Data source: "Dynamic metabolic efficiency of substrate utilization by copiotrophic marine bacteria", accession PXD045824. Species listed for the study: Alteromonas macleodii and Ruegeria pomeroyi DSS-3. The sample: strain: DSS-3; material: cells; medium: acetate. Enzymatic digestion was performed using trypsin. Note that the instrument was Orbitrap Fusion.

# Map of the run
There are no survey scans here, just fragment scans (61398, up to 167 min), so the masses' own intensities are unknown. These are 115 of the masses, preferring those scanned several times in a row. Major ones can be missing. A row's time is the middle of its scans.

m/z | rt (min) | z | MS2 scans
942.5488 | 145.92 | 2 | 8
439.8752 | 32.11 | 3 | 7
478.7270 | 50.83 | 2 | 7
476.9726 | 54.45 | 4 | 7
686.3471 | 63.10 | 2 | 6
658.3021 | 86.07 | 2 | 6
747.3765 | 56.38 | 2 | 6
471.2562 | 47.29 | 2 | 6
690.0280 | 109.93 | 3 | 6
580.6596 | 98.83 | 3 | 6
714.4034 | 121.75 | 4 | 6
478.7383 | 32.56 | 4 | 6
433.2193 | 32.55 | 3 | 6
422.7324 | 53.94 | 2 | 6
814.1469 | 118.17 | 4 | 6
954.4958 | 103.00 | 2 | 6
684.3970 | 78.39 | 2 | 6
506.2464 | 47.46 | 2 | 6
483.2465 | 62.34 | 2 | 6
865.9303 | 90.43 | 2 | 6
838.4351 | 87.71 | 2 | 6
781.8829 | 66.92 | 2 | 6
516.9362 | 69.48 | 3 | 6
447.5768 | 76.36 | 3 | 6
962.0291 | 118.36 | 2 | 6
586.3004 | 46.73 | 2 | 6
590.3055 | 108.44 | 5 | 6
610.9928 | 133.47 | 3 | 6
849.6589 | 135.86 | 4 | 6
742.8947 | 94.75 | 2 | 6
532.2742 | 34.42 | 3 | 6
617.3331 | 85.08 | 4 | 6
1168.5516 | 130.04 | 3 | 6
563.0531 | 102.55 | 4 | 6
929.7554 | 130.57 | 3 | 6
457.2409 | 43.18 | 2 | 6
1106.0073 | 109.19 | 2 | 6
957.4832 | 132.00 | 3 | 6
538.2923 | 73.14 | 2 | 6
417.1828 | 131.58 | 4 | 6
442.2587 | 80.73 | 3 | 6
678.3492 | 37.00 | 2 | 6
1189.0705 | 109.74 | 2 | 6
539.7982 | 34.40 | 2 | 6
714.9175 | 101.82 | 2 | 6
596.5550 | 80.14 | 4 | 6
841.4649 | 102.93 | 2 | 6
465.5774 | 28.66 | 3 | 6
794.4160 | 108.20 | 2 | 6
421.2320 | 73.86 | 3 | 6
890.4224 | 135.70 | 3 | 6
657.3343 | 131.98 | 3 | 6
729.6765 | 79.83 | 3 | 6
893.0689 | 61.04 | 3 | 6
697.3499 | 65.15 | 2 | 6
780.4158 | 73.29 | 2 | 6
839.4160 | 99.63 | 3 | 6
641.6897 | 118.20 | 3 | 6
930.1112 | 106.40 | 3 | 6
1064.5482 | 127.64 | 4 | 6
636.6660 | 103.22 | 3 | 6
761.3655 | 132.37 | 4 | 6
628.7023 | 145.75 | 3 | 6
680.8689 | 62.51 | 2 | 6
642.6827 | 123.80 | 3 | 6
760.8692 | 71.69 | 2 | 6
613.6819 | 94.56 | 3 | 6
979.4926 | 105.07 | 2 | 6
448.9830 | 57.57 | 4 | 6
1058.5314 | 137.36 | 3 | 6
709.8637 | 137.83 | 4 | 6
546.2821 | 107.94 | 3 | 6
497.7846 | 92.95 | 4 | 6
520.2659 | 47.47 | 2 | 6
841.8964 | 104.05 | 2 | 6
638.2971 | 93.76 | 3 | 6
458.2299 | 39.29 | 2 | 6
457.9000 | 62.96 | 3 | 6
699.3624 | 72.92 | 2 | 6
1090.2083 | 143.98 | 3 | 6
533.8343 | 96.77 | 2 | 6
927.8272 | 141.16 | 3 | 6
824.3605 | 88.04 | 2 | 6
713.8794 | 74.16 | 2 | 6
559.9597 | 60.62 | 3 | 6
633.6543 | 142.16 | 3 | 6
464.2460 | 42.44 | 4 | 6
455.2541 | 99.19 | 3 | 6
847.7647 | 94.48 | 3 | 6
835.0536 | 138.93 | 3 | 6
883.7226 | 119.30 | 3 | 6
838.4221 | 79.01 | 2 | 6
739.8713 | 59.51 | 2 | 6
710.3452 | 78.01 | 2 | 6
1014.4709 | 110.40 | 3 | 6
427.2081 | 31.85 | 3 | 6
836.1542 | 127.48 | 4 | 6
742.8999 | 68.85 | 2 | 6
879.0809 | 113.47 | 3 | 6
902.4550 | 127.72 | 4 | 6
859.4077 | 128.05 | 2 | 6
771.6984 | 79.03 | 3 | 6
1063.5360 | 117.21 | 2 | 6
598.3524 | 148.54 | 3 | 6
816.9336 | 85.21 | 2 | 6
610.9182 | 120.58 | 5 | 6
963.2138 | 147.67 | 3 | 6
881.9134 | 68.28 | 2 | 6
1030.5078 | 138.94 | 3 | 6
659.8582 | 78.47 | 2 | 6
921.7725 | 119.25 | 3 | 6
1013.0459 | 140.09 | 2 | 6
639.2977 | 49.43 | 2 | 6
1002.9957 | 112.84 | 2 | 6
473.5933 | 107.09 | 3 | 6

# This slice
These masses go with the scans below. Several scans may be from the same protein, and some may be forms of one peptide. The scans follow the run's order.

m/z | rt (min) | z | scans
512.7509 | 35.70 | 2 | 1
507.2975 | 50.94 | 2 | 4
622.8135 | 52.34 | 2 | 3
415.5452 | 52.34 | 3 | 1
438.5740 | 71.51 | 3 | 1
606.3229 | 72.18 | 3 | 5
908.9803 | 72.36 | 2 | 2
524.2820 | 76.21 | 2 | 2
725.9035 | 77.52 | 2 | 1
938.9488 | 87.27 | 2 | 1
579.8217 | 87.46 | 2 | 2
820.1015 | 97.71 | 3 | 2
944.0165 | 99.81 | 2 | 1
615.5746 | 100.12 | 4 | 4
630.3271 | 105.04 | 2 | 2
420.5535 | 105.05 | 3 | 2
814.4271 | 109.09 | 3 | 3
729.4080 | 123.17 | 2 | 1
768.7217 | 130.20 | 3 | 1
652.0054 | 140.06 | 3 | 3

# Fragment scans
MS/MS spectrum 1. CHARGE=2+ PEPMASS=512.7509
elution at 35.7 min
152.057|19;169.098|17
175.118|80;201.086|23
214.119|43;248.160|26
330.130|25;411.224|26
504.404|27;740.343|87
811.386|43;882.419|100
Peak labels:
882.42: y8
740.34: y6
214.12: b3
811.39: y7
411.22: y3
248.16: y2
330.13: internal AEE
201.09: internal AE
Best candidate: AAAAEEAYTK - 99%

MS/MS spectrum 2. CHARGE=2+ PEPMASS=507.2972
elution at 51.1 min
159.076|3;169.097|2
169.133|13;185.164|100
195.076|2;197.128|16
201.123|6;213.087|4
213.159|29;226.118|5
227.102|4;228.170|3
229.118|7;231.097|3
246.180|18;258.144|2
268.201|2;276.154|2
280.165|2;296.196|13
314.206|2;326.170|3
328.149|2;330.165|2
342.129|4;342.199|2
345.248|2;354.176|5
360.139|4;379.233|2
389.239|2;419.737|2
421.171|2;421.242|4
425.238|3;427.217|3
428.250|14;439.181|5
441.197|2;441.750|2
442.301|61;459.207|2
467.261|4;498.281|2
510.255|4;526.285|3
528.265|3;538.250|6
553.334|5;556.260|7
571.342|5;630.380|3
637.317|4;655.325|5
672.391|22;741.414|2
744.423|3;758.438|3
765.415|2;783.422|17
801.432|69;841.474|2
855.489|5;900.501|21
Peak labels:
185.16: a2
801.43: y7
442.30: y4
213.16: b2
672.39: y6
900.50: y8
246.18: y2
783.42: y7-H2O
197.13: internal PV
169.13: internal PV-CO
296.20: internal PVV
229.12: internal VE
201.12: internal VE-CO
571.34: y5
553.33: y5-H2O
360.14: internal ETE
227.10: internal EP
213.09: internal ET-H2O
342.13: internal ETE-H2O
231.10: internal ET
425.24: b4-H2O
427.22: internal TEPV
228.17: y2-H2O
326.17: internal EPV
328.15: internal TEP
314.21: a3
345.25: y3
459.21: internal VETE
342.20: b3
330.17: internal VET
441.75: y8-H2O++
Best candidate: IVETEPVVK - 99%
Likely interfering peptide: GTPQQIIEK (2+), giving b2 159.08, y2 276.15, y3 389.24, y5 630.38, y6 758.44, y7 855.49

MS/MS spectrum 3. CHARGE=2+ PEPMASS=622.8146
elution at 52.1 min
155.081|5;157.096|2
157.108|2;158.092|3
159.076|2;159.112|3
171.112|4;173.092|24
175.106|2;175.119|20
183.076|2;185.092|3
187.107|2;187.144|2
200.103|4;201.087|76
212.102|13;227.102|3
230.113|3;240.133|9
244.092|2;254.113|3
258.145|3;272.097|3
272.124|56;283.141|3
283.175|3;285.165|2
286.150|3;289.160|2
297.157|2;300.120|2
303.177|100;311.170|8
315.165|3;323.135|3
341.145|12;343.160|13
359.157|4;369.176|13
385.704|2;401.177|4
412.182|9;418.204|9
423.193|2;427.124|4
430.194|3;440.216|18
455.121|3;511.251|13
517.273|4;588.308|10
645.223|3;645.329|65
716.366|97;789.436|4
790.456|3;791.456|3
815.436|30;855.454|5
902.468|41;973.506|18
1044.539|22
Peak labels:
303.18: y2
716.37: y7
201.09: b2
645.33: y6
272.12: b3
902.47: y9
815.44: y8
173.09: a2
1044.54: y11
175.12: y1
973.51: y10
212.10: internal AAS-H2O
511.25: b6-H2O
343.16: b4
588.31: y5
240.13: internal ASV-H2O
412.18: b5-H2O
418.20: y3
517.27: y4
200.10: internal AGA
401.18: y3-NH3
359.16: internal EAAS
171.11: internal VA
286.15: y2-NH3
230.11: internal AAS
158.09: y1-NH3
159.11: internal SV-CO
315.17: a4
258.15: internal ASV
254.11: b3-H2O
430.19: b5
187.11: internal SV
285.17: y2-H2O
159.08: internal AS
244.09: internal DQ
157.11: y1-H2O
183.08: b2-H2O
Best candidate: AEAASVAGAVDQR - 99%

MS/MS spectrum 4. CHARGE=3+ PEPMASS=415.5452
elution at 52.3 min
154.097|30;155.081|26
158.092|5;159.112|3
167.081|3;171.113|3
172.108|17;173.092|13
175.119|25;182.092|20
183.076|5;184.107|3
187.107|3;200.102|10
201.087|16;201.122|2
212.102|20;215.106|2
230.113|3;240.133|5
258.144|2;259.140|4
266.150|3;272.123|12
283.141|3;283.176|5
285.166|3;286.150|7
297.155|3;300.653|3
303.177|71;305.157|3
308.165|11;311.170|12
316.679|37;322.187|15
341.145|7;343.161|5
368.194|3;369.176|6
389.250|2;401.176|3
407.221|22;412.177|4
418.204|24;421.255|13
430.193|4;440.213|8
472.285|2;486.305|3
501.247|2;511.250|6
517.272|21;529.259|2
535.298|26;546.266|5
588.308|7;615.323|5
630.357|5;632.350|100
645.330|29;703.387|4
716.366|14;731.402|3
Same neutral mass as scan 3, in a different charge state and at about the same time. Shared peaks include that scan's b5, y1, y2, y3, y4, y5, y6 and y7.
Peak labels:
303.18: y2
645.33: y6
175.12: y1
418.20: y3
517.27: y4
212.10: internal AAS-H2O
201.09: b2
716.37: y7
173.09: a2
272.12: b3
286.15: y2-NH3
588.31: y5
511.25: b6-H2O
240.13: internal ASV-H2O
183.08: b2-H2O
158.09: y1-NH3
343.16: b4
259.14: y4++
412.18: b5-H2O
430.19: b5
285.17: y2-H2O
401.18: y3-NH3
230.11: internal AAS
529.26: b6
258.14: internal ASV
Best candidate: AEAASVAGAVDQR - 99%
Likely interfering peptide: QAPNVFR (2+), giving b2 200.10, b3 297.16, y2 322.19, y3 421.26, y4 535.30, y5 632.35, y6 703.39

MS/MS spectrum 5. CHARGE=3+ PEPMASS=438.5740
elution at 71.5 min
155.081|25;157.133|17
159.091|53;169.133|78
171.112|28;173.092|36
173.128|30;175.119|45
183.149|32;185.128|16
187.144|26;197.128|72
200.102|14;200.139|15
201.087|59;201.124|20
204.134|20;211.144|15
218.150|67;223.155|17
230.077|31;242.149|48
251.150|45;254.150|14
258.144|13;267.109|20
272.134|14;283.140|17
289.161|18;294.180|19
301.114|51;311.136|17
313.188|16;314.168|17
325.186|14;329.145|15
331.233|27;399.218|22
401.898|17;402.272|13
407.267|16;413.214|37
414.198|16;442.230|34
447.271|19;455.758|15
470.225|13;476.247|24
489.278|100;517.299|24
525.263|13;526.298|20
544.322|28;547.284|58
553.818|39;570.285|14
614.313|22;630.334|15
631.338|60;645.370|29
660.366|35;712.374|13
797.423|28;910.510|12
Peak labels:
218.15: y2
631.34: y6
201.09: b2
301.11: internal NDA
242.15: internal AGL
173.09: a2
442.23: b4
797.42: b8
331.23: y3
517.30: y5
614.31: y6-NH3
201.12: y2-NH3
314.17: b3
313.19: internal IQA
414.20: internal LNDA
200.14: y2-H2O
570.29: b6
402.27: y4
Best candidate: AEIQAGLNDAIAK - 99%

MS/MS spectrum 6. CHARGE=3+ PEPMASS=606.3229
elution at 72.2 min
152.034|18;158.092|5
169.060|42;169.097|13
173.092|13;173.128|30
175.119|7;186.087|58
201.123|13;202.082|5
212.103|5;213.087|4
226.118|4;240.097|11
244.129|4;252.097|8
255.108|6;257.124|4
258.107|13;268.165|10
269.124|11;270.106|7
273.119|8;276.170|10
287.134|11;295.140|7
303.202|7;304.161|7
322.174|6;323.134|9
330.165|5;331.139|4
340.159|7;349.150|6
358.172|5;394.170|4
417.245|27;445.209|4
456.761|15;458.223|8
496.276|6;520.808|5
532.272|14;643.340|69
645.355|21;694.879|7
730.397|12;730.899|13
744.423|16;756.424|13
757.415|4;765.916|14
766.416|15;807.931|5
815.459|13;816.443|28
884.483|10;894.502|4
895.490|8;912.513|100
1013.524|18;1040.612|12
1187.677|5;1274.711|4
Peak labels:
912.51: y9
186.09: b2
169.06: b2-NH3
816.44: y16++
417.25: y4
645.36: y6
744.42: y7
766.42: y15++ M+1
456.76: y9++
532.27: y5
765.92: y15++
815.46: y8
730.90: y14++ M+1
169.10: internal PA
173.09: internal TA
730.40: y14++
1040.61: y10
269.12: b3-H2O
287.13: b3
276.17: internal FK
268.17: internal PAV
895.49: y9-NH3
273.12: internal ANS
694.88: y13++
303.20: y3
270.11: b3-NH3
340.16: b4-H2O
255.11: internal ANS-H2O
349.15: internal NSF
496.28: internal PAVLD
807.93: y16-NH3++
202.08: internal NS
1187.68: y11
358.17: b4
520.81: y10++
158.09: a2
257.12: internal AAN
894.50: y9-H2O
244.13: internal TAA
331.14: internal NSF-H2O
226.12: internal TAA-H2O
1274.71: y12
Best candidate: GQTAANSFKPAVLDNGVK - 99%

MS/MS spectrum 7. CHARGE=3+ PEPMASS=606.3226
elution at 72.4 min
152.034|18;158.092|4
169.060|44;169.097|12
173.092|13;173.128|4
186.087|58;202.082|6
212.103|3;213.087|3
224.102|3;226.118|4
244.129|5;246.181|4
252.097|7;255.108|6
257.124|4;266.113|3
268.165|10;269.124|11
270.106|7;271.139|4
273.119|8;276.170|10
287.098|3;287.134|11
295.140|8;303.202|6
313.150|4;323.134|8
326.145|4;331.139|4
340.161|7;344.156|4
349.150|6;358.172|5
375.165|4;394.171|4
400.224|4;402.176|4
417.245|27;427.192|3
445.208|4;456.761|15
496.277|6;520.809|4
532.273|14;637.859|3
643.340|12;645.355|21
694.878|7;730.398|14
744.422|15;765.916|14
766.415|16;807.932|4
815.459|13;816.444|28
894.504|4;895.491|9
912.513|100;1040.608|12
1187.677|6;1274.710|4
The same precursor as scan 6 and at about the same time. The peaks in common include scan 6's y10, y10++, y11, y12, y13++, y14++, y15++ and y16++.
Peak labels:
912.51: y9
186.09: b2
169.06: b2-NH3
816.44: y16++
417.25: y4
645.36: y6
766.42: y15++ M+1
744.42: y7
456.76: y9++
765.92: y15++
532.27: y5
730.40: y14++
815.46: y8
173.09: internal TA
1040.61: y10
169.10: internal PA
269.12: b3-H2O
287.13: b3
268.17: internal PAV
276.17: internal FK
895.49: y9-NH3
273.12: internal ANS
694.88: y13++
340.16: b4-H2O
270.11: b3-NH3
349.15: internal NSF
303.20: y3
1187.68: y11
255.11: internal ANS-H2O
202.08: internal NS
496.28: internal PAVLD
244.13: internal TAA
358.17: b4
807.93: y16-NH3++
894.50: y9-H2O
520.81: y10++
158.09: a2
257.12: internal AAN
1274.71: y12
344.16: internal AANS
246.18: y2
271.14: internal NGV
331.14: internal NSF-H2O
226.12: internal TAA-H2O
287.10: internal DNG
637.86: y12++
Best candidate: GQTAANSFKPAVLDNGVK - 99%

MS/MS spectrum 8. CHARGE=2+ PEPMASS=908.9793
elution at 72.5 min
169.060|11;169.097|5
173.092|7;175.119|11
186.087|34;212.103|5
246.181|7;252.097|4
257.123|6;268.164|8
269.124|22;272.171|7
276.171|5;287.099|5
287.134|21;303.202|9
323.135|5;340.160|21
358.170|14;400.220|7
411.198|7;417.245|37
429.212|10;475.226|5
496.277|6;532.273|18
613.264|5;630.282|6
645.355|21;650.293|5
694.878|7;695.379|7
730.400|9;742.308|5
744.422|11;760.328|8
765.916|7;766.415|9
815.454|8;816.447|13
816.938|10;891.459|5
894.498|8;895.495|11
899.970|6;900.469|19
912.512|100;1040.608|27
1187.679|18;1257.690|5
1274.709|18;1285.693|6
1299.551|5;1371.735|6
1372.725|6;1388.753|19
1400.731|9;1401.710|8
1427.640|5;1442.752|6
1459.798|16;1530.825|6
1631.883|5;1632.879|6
Same neutral mass as scan 7, at another charge and at about the same time. Shared peaks include that scan's y9, y10, y11, y12, y13++, y14++, y15++ and y16++.
Peak labels:
912.51: y9
417.25: y4
186.09: b2
1040.61: y10
269.12: b3-H2O
340.16: b4-H2O
645.36: y6
287.13: b3
900.47: prec-NH3++
1388.75: y13
1187.68: y11
1274.71: y12
532.27: y5
1459.80: y14
358.17: b4
816.45: y16++
169.06: b2-NH3
744.42: y7
895.50: y9-NH3
429.21: b5
766.42: y15++ M+1
730.40: y14++
303.20: y3
268.16: internal PAV
760.33: b8-NH3
815.45: y8
894.50: y9-H2O
173.09: internal TA
765.92: y15++
411.20: b5-H2O
695.38: y13++ M+1
246.18: y2
400.22: y4-NH3
694.88: y13++
1442.75: y14-NH3
1530.83: y15
1285.69: b13
496.28: internal PAVLD
257.12: internal AAN
899.97: prec-H2O++
1371.74: y13-NH3
1632.88: y16 M+1
630.28: b7
276.17: internal FK
287.10: internal DNG
1257.69: y12-NH3
1631.88: y16
169.10: internal PA
613.26: b7-NH3
Best candidate: GQTAANSFKPAVLDNGVK - 99%

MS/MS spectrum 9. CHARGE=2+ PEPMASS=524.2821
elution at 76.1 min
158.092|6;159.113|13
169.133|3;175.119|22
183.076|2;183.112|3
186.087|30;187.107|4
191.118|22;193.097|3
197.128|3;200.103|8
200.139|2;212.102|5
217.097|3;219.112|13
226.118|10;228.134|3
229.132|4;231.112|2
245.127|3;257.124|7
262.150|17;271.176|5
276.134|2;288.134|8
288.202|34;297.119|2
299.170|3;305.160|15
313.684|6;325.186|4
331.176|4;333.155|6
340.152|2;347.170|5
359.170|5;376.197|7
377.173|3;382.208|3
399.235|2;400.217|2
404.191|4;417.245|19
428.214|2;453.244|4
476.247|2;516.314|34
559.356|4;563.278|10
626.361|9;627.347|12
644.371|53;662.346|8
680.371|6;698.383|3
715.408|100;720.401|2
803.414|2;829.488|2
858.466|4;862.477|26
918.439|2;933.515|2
Peak labels:
715.41: y6
644.37: y5
288.20: y2
516.31: y4
186.09: b3
862.48: y7
191.12: internal AF-CO
175.12: y1
417.25: y3
305.16: a4
219.11: internal AF
627.35: y5-NH3
626.36: y5-H2O
200.10: internal AQ
376.20: a5
333.16: b4
158.09: a3
313.68: y5-H2O++
271.18: y2-NH3
347.17: internal FAQ
404.19: b5
698.38: y6-NH3
299.17: internal AQV
228.13: internal QV
933.52: y8
400.22: y3-NH3
276.13: internal GAF
399.24: y3-H2O
200.14: internal QV-CO
428.21: internal AQVE
Best candidate: GGAFAQVELR - 99%

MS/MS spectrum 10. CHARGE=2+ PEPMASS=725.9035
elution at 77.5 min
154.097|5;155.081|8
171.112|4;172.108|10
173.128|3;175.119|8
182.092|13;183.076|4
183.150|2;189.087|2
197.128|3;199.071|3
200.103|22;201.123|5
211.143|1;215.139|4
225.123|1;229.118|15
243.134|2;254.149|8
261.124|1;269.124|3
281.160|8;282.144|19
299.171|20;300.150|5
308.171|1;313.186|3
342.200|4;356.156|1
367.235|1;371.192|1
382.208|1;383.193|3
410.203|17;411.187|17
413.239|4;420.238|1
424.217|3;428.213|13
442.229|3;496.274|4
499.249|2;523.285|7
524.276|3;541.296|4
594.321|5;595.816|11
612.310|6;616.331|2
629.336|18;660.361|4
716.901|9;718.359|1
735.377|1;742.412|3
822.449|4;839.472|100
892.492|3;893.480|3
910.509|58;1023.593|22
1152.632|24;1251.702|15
Peak labels:
839.47: y8
910.51: y9
1152.63: y11
200.10: b2
1023.59: y10
299.17: b3
282.14: b3-NH3
629.34: y6
410.20: b4-H2O
411.19: b4-NH3
1251.70: y12
229.12: internal VE
428.21: b4
182.09: b2-H2O
172.11: a2
716.90: prec-H2O++
175.12: y1
281.16: b3-H2O
523.29: b5-H2O
612.31: y6-NH3
594.32: b6-H2O
201.12: internal VE-CO
215.14: internal EI-CO
342.20: internal VEI
541.30: b5
822.45: y8-NH3
183.08: b2-NH3
413.24: internal AVEI
171.11: internal AV
524.28: b5-NH3
742.41: y7
892.49: y9-H2O
269.12: internal PNG
893.48: y9-NH3
183.15: internal PL-CO
243.13: internal EI
225.12: internal EI-H2O
420.24: y8++
382.21: internal LPNG
211.14: internal PL
356.16: internal PNGS
Best candidate: QAVEIAPLPNGSVR - 99%

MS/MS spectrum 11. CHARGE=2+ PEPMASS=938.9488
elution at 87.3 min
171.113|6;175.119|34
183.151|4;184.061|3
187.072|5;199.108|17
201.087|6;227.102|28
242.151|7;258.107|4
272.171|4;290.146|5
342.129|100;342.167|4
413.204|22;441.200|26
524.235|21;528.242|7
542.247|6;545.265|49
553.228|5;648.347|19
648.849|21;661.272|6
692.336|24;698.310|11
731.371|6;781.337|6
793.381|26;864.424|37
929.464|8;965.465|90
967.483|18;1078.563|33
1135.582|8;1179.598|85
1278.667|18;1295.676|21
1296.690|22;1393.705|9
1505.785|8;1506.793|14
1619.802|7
Peak labels:
342.13: internal PED
965.47: y9
1179.60: y11
545.27: y5
864.42: y8
175.12: y1
1078.56: y10
227.10: internal EP
793.38: y7
441.20: internal PEDV
692.34: y6
1278.67: y12
199.11: internal EP-CO
698.31: b7
1393.71: y13
1619.80: y15
528.24: y5-NH3
781.34: b8-H2O
542.25: internal PEDVT
187.07: internal GE
290.15: y2
258.11: b3
Best candidate: AGEPEDVTITATFPASDR - 99%

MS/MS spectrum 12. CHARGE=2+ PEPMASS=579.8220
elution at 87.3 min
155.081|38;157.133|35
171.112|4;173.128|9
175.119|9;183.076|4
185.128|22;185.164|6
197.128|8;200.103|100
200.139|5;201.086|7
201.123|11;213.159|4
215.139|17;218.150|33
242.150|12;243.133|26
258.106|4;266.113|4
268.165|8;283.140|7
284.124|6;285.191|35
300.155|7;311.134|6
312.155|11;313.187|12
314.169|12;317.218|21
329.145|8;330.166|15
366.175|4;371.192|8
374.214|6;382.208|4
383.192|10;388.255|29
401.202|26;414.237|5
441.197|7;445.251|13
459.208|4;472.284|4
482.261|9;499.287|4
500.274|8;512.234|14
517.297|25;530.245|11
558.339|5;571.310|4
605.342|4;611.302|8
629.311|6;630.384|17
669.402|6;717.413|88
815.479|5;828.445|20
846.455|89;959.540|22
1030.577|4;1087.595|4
Peak labels:
200.10: b3
846.46: y8
717.41: y7
157.13: internal AL-CO
285.19: a4
218.15: y2
388.26: y4
401.20: internal ALES
243.13: internal LE
517.30: y5
959.54: y9
185.13: internal AL
317.22: y3
828.45: y8-H2O
630.38: y6
215.14: internal LE-CO
330.17: internal LES
314.17: internal ALE
242.15: internal GAL
313.19: b4
201.12: y2-NH3
312.16: internal LES-H2O
500.27: y5-NH3
371.19: internal GALE
300.16: internal EAV
201.09: internal EA
200.14: y2-H2O
459.21: internal ESIE
171.11: internal AV
1030.58: y10
571.31: prec-NH3++
1087.60: y11
499.29: y5-H2O
183.08: internal EA-H2O
Best candidate: AGALESIEAVAK - 99%

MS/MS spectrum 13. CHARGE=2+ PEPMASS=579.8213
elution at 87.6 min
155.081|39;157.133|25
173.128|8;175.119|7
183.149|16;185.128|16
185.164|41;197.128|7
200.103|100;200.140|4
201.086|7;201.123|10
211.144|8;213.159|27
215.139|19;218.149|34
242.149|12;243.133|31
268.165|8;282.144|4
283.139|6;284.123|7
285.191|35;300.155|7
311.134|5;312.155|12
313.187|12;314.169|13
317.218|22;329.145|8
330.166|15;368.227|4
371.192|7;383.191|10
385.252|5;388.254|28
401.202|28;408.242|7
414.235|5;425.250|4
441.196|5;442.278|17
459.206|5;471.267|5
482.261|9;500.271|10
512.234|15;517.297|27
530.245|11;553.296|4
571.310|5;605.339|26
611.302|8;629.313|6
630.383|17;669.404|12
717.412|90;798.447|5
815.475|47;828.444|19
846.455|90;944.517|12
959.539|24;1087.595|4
Same precursor as scan 12 and at about the same time. Recurring here: that scan's y3, y4, y5, y6, y7, y8, y9 and y11.
Peak labels:
200.10: b3
717.41: y7
846.46: y8
285.19: a4
218.15: y2
243.13: internal LE
388.25: y4
401.20: internal ALES
517.30: y5
157.13: internal AL-CO
959.54: y9
317.22: y3
828.44: y8-H2O
215.14: internal LE-CO
630.38: y6
185.13: internal AL
330.17: internal LES
314.17: internal ALE
242.15: internal GAL
313.19: b4
312.16: internal LES-H2O
201.12: y2-NH3
500.27: y5-NH3
371.19: internal GALE
300.16: internal EAV
201.09: internal EA
471.27: y9-H2O++
459.21: internal ESIE
571.31: prec-NH3++
200.14: y2-H2O
282.14: internal EAV-H2O
1087.60: y11
Best candidate: AGALESIEAVAK - 99%
Likely interfering peptide: VLEPIYGPIR (2+), giving y1 175.12, b2 213.16, y3 385.25, y4 442.28, y5 605.34, y7 815.48, y8 944.52

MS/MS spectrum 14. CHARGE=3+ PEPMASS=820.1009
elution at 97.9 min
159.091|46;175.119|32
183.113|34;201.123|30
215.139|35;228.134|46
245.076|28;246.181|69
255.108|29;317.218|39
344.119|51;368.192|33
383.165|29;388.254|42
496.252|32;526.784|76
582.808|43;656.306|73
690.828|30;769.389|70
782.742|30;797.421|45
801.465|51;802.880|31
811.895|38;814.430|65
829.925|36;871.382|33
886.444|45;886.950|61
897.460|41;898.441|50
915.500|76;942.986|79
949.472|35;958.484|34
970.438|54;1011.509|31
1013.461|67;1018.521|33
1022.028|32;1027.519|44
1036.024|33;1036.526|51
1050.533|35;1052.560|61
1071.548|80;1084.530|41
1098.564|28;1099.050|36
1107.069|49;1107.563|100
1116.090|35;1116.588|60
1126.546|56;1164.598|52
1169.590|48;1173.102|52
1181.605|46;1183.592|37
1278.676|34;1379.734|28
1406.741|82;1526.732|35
Peak labels:
1107.56: y21-NH3++
1406.74: b13
1071.55: b20++
942.99: b18++
526.78: y10++
915.50: y9
246.18: y2
814.43: prec-NH3+++
886.95: b17++ M+1
1052.56: y10
1116.59: y21++ M+1
1173.10: y22++
1164.60: b11
801.47: y8
1036.53: b19++ M+1
1107.07: b21++
1181.61: y11
228.13: b2
159.09: Imm-W
797.42: b7
886.44: b17++
1027.52: b19-NH3++
582.81: b11++
388.25: y4
317.22: y3
1116.09: y21++
368.19: internal PGNV
1036.02: b19++
1022.03: y19-NH3++
1098.56: b21-NH3++
Best candidate: INGNEIRPGNVLEHNGGLWAAVK - 99%

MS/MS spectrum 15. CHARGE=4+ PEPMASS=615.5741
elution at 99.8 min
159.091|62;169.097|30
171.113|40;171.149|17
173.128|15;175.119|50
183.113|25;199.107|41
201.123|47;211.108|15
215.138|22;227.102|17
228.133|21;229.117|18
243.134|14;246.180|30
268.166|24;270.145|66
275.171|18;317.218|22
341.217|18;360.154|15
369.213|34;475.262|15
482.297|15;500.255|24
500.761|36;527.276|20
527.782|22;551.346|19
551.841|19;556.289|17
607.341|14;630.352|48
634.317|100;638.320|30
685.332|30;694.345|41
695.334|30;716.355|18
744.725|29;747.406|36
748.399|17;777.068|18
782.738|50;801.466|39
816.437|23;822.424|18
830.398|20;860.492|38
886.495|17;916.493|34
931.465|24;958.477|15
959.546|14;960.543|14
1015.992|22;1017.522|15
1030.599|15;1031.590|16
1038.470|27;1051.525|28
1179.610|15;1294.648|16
Against scan 14, the neutral mass is about 0.99 Da heavier. Shared peaks include scan 14's b2, y2, y3 and y8. Moved by the same mass, divided by the ion's charge: scan 14's y9 to 916.49, y10++ to 527.28.
Peak labels:
159.09: Imm-W
782.74: y22+++
630.35: b12-H2O++
801.47: y8
916.49: y9
246.18: y2
744.73: y21+++
317.22: y3
527.78: y10++ M+1
228.13: b2
527.28: y10++
211.11: b2-NH3
Best candidate: INGNEIRPGNVLEHN[+0.9840]GGLWAAVK - 70%

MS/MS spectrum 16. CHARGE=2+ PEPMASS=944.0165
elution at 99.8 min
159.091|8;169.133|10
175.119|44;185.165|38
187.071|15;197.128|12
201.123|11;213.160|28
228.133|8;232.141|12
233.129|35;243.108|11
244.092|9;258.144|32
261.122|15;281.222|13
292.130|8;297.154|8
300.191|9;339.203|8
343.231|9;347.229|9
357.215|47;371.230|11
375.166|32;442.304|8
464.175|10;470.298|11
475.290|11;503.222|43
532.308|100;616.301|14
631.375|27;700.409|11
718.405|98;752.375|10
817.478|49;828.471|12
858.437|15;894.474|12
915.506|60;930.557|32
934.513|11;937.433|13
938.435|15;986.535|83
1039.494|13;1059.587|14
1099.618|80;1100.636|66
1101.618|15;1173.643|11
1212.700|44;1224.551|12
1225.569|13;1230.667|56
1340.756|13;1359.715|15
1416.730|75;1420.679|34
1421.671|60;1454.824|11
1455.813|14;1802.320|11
Peak labels:
532.31: y6
718.41: y8
1416.73: y15
1230.67: y13
817.48: y9
357.22: b4
185.17: a2
930.56: y10
258.14: internal LSG
213.16: b2
631.38: y7
1359.72: y14
187.07: internal GE
475.29: y5
371.23: internal LSGL
934.51: prec-H2O++
470.30: b5
201.12: internal LS
1173.64: y12
300.19: b3
347.23: y3
244.09: internal NE
228.13: internal GLG
442.30: a5
339.20: b4-H2O
Best candidate: VLSGLGEGNEIVSVGGASLK as its M+1 isotope - 99%

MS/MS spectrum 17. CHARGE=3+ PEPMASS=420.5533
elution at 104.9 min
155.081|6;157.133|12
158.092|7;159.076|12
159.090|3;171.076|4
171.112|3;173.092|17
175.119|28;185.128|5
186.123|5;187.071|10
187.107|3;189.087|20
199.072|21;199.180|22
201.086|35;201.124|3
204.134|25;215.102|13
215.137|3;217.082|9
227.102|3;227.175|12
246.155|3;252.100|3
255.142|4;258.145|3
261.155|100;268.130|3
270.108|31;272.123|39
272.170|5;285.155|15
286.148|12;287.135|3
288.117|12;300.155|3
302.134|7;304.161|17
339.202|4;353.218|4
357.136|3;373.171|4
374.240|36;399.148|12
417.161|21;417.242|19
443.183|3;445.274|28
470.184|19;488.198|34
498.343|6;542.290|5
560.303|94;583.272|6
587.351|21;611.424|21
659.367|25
Peak labels:
261.16: y3
560.30: y6
272.12: internal AEA
374.24: y4
201.09: internal AE
488.20: b5
270.11: b3-H2O
445.27: y5
204.13: y2
659.37: y7
199.07: b2-H2O
417.16: b4
189.09: a2
470.18: b5-H2O
173.09: internal TA
215.10: internal VD
288.12: b3
157.13: internal AL-CO
399.15: b4-H2O
159.08: internal DA-CO
187.07: internal DA
217.08: b2
302.13: internal TAE
583.27: b6-H2O
155.08: internal TA-H2O
185.13: internal AL
542.29: y6-H2O
186.12: y2-H2O
373.17: internal TAEA
187.11: y2-NH3
300.16: internal DAL
171.11: internal LG
Best candidate: DTAEALVDALGGK - 99%

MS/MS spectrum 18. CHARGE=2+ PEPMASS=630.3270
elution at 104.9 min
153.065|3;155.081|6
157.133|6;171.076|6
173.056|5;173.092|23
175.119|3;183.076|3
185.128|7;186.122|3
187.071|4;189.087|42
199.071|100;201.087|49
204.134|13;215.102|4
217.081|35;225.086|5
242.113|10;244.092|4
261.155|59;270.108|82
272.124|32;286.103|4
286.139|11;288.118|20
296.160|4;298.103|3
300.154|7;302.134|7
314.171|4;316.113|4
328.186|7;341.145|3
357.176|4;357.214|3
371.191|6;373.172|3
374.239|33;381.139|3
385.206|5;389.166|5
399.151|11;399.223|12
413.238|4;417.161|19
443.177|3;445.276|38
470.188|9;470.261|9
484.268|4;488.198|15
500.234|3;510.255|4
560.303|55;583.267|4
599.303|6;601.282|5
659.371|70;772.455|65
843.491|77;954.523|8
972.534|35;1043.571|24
The same neutral mass as scan 17, in a different charge state and at about the same time. Recurring here: that scan's b4, b5, y2, y3, y4, y5, y6 and y7.
Peak labels:
199.07: b2-H2O
270.11: b3-H2O
843.49: y9
659.37: y7
772.46: y8
261.16: y3
560.30: y6
201.09: internal AE
189.09: a2
445.28: y5
217.08: b2
972.53: y10
374.24: y4
272.12: internal AEA
1043.57: y11
173.09: internal TA
288.12: b3
417.16: b4
488.20: b5
204.13: y2
399.22: internal ALVD
286.14: internal VDA
399.15: b4-H2O
470.19: b5-H2O
954.52: y10-H2O
185.13: internal AL
300.15: internal DAL
302.13: internal TAE
328.19: internal LVD
155.08: internal TA-H2O
157.13: internal AL-CO
601.28: b6
389.17: a4
385.21: internal AEAL
314.17: internal EAL
215.10: internal VD
413.24: internal EALV
357.18: internal DALG
583.27: b6-H2O
296.16: internal EAL-H2O
187.07: internal DA
186.12: y2-H2O
373.17: internal TAEA
357.21: y4-NH3
183.08: internal AE-H2O
Best candidate: DTAEALVDALGGK - 99%

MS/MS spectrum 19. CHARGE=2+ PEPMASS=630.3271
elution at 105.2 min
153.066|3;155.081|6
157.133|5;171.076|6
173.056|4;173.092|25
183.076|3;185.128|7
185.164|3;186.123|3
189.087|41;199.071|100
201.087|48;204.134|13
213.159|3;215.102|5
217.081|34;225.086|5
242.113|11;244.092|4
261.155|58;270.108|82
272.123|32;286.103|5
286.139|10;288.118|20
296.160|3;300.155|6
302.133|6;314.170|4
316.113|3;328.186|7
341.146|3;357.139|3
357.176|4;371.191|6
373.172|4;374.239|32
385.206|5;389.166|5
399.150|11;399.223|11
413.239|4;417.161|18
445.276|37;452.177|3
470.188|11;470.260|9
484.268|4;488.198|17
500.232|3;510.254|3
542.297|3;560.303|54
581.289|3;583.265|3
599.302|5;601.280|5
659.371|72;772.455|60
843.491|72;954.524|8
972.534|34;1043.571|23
The same precursor as scan 18 and at about the same time. The peaks in common include that scan's y4, y5, y6, y7, y8, y9, y10 and y11.
Peak labels:
199.07: b2-H2O
270.11: b3-H2O
843.49: y9
659.37: y7
772.46: y8
261.16: y3
560.30: y6
201.09: internal AE
189.09: a2
445.28: y5
217.08: b2
972.53: y10
272.12: internal AEA
374.24: y4
173.09: internal TA
1043.57: y11
288.12: b3
417.16: b4
488.20: b5
204.13: y2
399.22: internal ALVD
470.19: b5-H2O
399.15: b4-H2O
286.14: internal VDA
954.52: y10-H2O
328.19: internal LVD
185.13: internal AL
300.16: internal DAL
155.08: internal TA-H2O
302.13: internal TAE
157.13: internal AL-CO
601.28: b6
385.21: internal AEAL
389.17: a4
215.10: internal VD
314.17: internal EAL
413.24: internal EALV
373.17: internal TAEA
357.18: internal DALG
183.08: internal AE-H2O
185.16: internal LV-CO
583.27: b6-H2O
186.12: y2-H2O
213.16: internal LV
542.30: y6-H2O
296.16: internal EAL-H2O
Best candidate: DTAEALVDALGGK - 99%

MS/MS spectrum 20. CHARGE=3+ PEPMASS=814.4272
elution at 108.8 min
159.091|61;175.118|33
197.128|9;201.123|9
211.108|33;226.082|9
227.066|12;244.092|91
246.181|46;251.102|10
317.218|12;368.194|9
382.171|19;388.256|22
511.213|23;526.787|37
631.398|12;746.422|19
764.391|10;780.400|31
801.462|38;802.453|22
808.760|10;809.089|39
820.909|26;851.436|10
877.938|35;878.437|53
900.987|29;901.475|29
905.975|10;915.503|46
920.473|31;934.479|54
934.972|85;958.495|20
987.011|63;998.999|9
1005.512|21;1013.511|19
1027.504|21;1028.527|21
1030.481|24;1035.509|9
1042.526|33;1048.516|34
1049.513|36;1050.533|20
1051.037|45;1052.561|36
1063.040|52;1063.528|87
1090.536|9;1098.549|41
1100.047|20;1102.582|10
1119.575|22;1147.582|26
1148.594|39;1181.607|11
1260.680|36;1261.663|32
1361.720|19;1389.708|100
Relative to scan 14, the neutral mass is about 17.02 Da lighter. Recurring here: scan 14's y2, y3, y4, y8, y9, y10, y10++ and y11. Moved by the same mass, divided by the ion's charge: scan 14's b2 to 211.11, b7 to 780.40, b11 to 1147.58, b13 to 1389.71, b17++ to 877.94.
Peak labels:
1389.71: b13
244.09: internal NE
159.09: Imm-W
934.48: b9
878.44: b17++ M+1
1063.04: b20++
915.50: y9
246.18: y2
1098.55: b21++
801.46: y8
526.79: y10++
1260.68: b12
1052.56: y10
1049.51: b10 M+1
877.94: b17++
1048.52: b10
211.11: b2
780.40: b7
900.99: y17-NH3++
820.91: b15++
1147.58: b11
511.21: b5
388.26: y4
1027.50: b19++
382.17: b4
1361.72: a13
317.22: y3
1181.61: y11
251.10: b3-NH3
808.76: prec-NH3+++
368.19: internal PGNV
226.08: internal NE-H2O
Best candidate: IN[-17.0265]GNEIRPGNVLEHNGGLWAAVK - 60%; or INGN[-17.0265]EIRPGNVLEHNGGLWAAVK - 10%
Too few site-determining ions to place the modification firmly.

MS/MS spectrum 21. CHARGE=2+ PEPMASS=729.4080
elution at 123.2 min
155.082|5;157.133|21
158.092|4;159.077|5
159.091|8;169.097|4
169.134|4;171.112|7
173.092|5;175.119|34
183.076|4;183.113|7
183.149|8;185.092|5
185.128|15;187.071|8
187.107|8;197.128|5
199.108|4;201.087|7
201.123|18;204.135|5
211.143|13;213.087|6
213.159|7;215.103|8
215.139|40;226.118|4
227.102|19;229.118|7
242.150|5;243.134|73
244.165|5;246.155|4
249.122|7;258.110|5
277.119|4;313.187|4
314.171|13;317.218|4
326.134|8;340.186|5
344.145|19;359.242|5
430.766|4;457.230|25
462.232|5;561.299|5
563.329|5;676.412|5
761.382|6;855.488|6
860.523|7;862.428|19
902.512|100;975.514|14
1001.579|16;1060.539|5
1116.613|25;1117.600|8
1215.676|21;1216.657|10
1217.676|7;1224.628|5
Peak labels:
902.51: y7
243.13: b2
215.14: a2
175.12: y1
1116.61: y9
457.23: b4
1215.68: y10
344.15: internal EVD
227.10: internal PE
201.12: internal EV-CO
1001.58: y8
314.17: internal VDV
187.11: internal VD-CO
326.13: internal EVD-H2O
215.10: internal VD
229.12: internal EV
197.13: internal VP
340.19: internal PEI
676.41: y5
563.33: y4
169.13: internal VP-CO
158.09: y1-NH3
199.11: internal PE-CO
Best candidate: IEVDVPEILFQR - 90%

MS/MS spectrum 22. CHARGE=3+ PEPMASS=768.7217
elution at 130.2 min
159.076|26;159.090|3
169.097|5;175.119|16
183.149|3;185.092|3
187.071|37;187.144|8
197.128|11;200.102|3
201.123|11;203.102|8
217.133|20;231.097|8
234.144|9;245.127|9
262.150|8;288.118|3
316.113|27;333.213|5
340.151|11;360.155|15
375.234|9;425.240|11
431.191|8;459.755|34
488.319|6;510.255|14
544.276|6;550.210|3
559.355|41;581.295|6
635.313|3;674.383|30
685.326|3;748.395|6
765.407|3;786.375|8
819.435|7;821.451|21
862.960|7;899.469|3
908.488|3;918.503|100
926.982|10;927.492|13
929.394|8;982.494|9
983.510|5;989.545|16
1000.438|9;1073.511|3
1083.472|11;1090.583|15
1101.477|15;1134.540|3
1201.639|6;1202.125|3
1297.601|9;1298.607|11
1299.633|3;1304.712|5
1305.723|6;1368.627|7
Peak labels:
918.50: y8
559.36: y5
187.07: b2
459.76: y8++
674.38: y6
316.11: b3
159.08: a2
821.45: y7
989.55: y9
175.12: y1
1101.48: b10
1090.58: y10
360.16: internal PFD
1083.47: b10-H2O
201.12: internal IS
1298.61: b12-H2O M+1
1297.60: b12-H2O
375.23: y3
1000.44: b9
245.13: y2-NH3
262.15: y2
929.39: b8
431.19: internal APFD
544.28: internal PFDAL
488.32: y4
748.40: y14-NH3++
1305.72: y12 M+1
1304.71: y12
169.10: internal AP
550.21: b5
288.12: a3
Best candidate: DAEYALEHATLTAPFDALISR - 99%

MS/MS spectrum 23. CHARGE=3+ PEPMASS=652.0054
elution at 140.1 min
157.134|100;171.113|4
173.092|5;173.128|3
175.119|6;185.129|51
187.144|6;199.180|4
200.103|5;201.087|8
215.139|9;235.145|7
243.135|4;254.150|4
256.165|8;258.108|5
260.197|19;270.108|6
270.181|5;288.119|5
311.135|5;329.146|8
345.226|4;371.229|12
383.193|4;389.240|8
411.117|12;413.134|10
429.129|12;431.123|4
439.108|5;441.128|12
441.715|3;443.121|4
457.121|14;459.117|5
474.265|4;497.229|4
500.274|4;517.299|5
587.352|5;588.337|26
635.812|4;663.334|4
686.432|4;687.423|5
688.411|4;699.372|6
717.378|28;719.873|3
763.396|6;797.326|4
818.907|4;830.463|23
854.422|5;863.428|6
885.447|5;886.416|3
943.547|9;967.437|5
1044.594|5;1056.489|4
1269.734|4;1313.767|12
Peak labels: none
Best candidate: no confident match

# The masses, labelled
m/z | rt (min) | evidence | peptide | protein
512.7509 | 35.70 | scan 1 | AAAAEEAYTK | atpF
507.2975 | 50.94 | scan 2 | IVETEPVVK | efp
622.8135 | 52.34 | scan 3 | AEAASVAGAVDQR | atpF
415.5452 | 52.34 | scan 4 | AEAASVAGAVDQR | atpF
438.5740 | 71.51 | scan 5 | AEIQAGLNDAIAK | atpF
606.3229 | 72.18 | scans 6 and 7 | GQTAANSFKPAVLDNGVK | efp
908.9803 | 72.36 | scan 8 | GQTAANSFKPAVLDNGVK | efp
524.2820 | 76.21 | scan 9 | GGAFAQVELR | efp
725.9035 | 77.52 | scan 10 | QAVEIAPLPNGSVR | Efflux transporter, RND family, MFP subunit (Q5LUY2)
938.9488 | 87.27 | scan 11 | AGEPEDVTITATFPASDR | Efflux transporter, RND family, MFP subunit (Q5LUY2)
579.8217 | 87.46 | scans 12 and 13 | AGALESIEAVAK | atpF
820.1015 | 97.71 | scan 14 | INGNEIRPGNVLEHNGGLWAAVK | efp
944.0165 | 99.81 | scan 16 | VLSGLGEGNEIVSVGGASLK as its M+1 isotope | Efflux transporter, RND family, MFP subunit (Q5LUY2)
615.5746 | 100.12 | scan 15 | INGNEIRPGNVLEHN[+0.9840]GGLWAAVK (uncertain) | efp, if the peptide is right
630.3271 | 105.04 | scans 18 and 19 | DTAEALVDALGGK | atpF
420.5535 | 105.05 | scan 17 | DTAEALVDALGGK | atpF
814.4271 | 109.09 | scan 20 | IN[-17.0265]GNEIRPGNVLEHNGGLWAAVK (uncertain) | efp, if the peptide is right
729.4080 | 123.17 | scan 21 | IEVDVPEILFQR | Efflux transporter, RND family, MFP subunit (Q5LUY2)
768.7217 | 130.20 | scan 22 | DAEYALEHATLTAPFDALISR | Efflux transporter, RND family, MFP subunit (Q5LUY2)
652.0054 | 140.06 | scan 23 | unassigned | -

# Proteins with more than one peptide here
- Scans 1, 3, 4, 5, 12, 13, 17, 18 and 19: 5 peptides of ATP synthase subunit b (atpF, Q5LNH1). These scans cover residues 81-90, 108-120 and 141-178 of its 181 residues.
- Scans 2, 6, 7, 8, 9 and 14: 4 peptides of Elongation factor P (efp, Q5LU15). These scans cover residues 4-26, 35-44 and 135-161 of its 187 residues. Scans 15 and 20 may belong here too.
- Scans 10, 11, 16, 21 and 22: 5 peptides of Efflux transporter, RND family, MFP subunit (SPO0920, Q5LUY2). These scans cover residues 126-146, 172-201 and 287-320 of its 333 residues.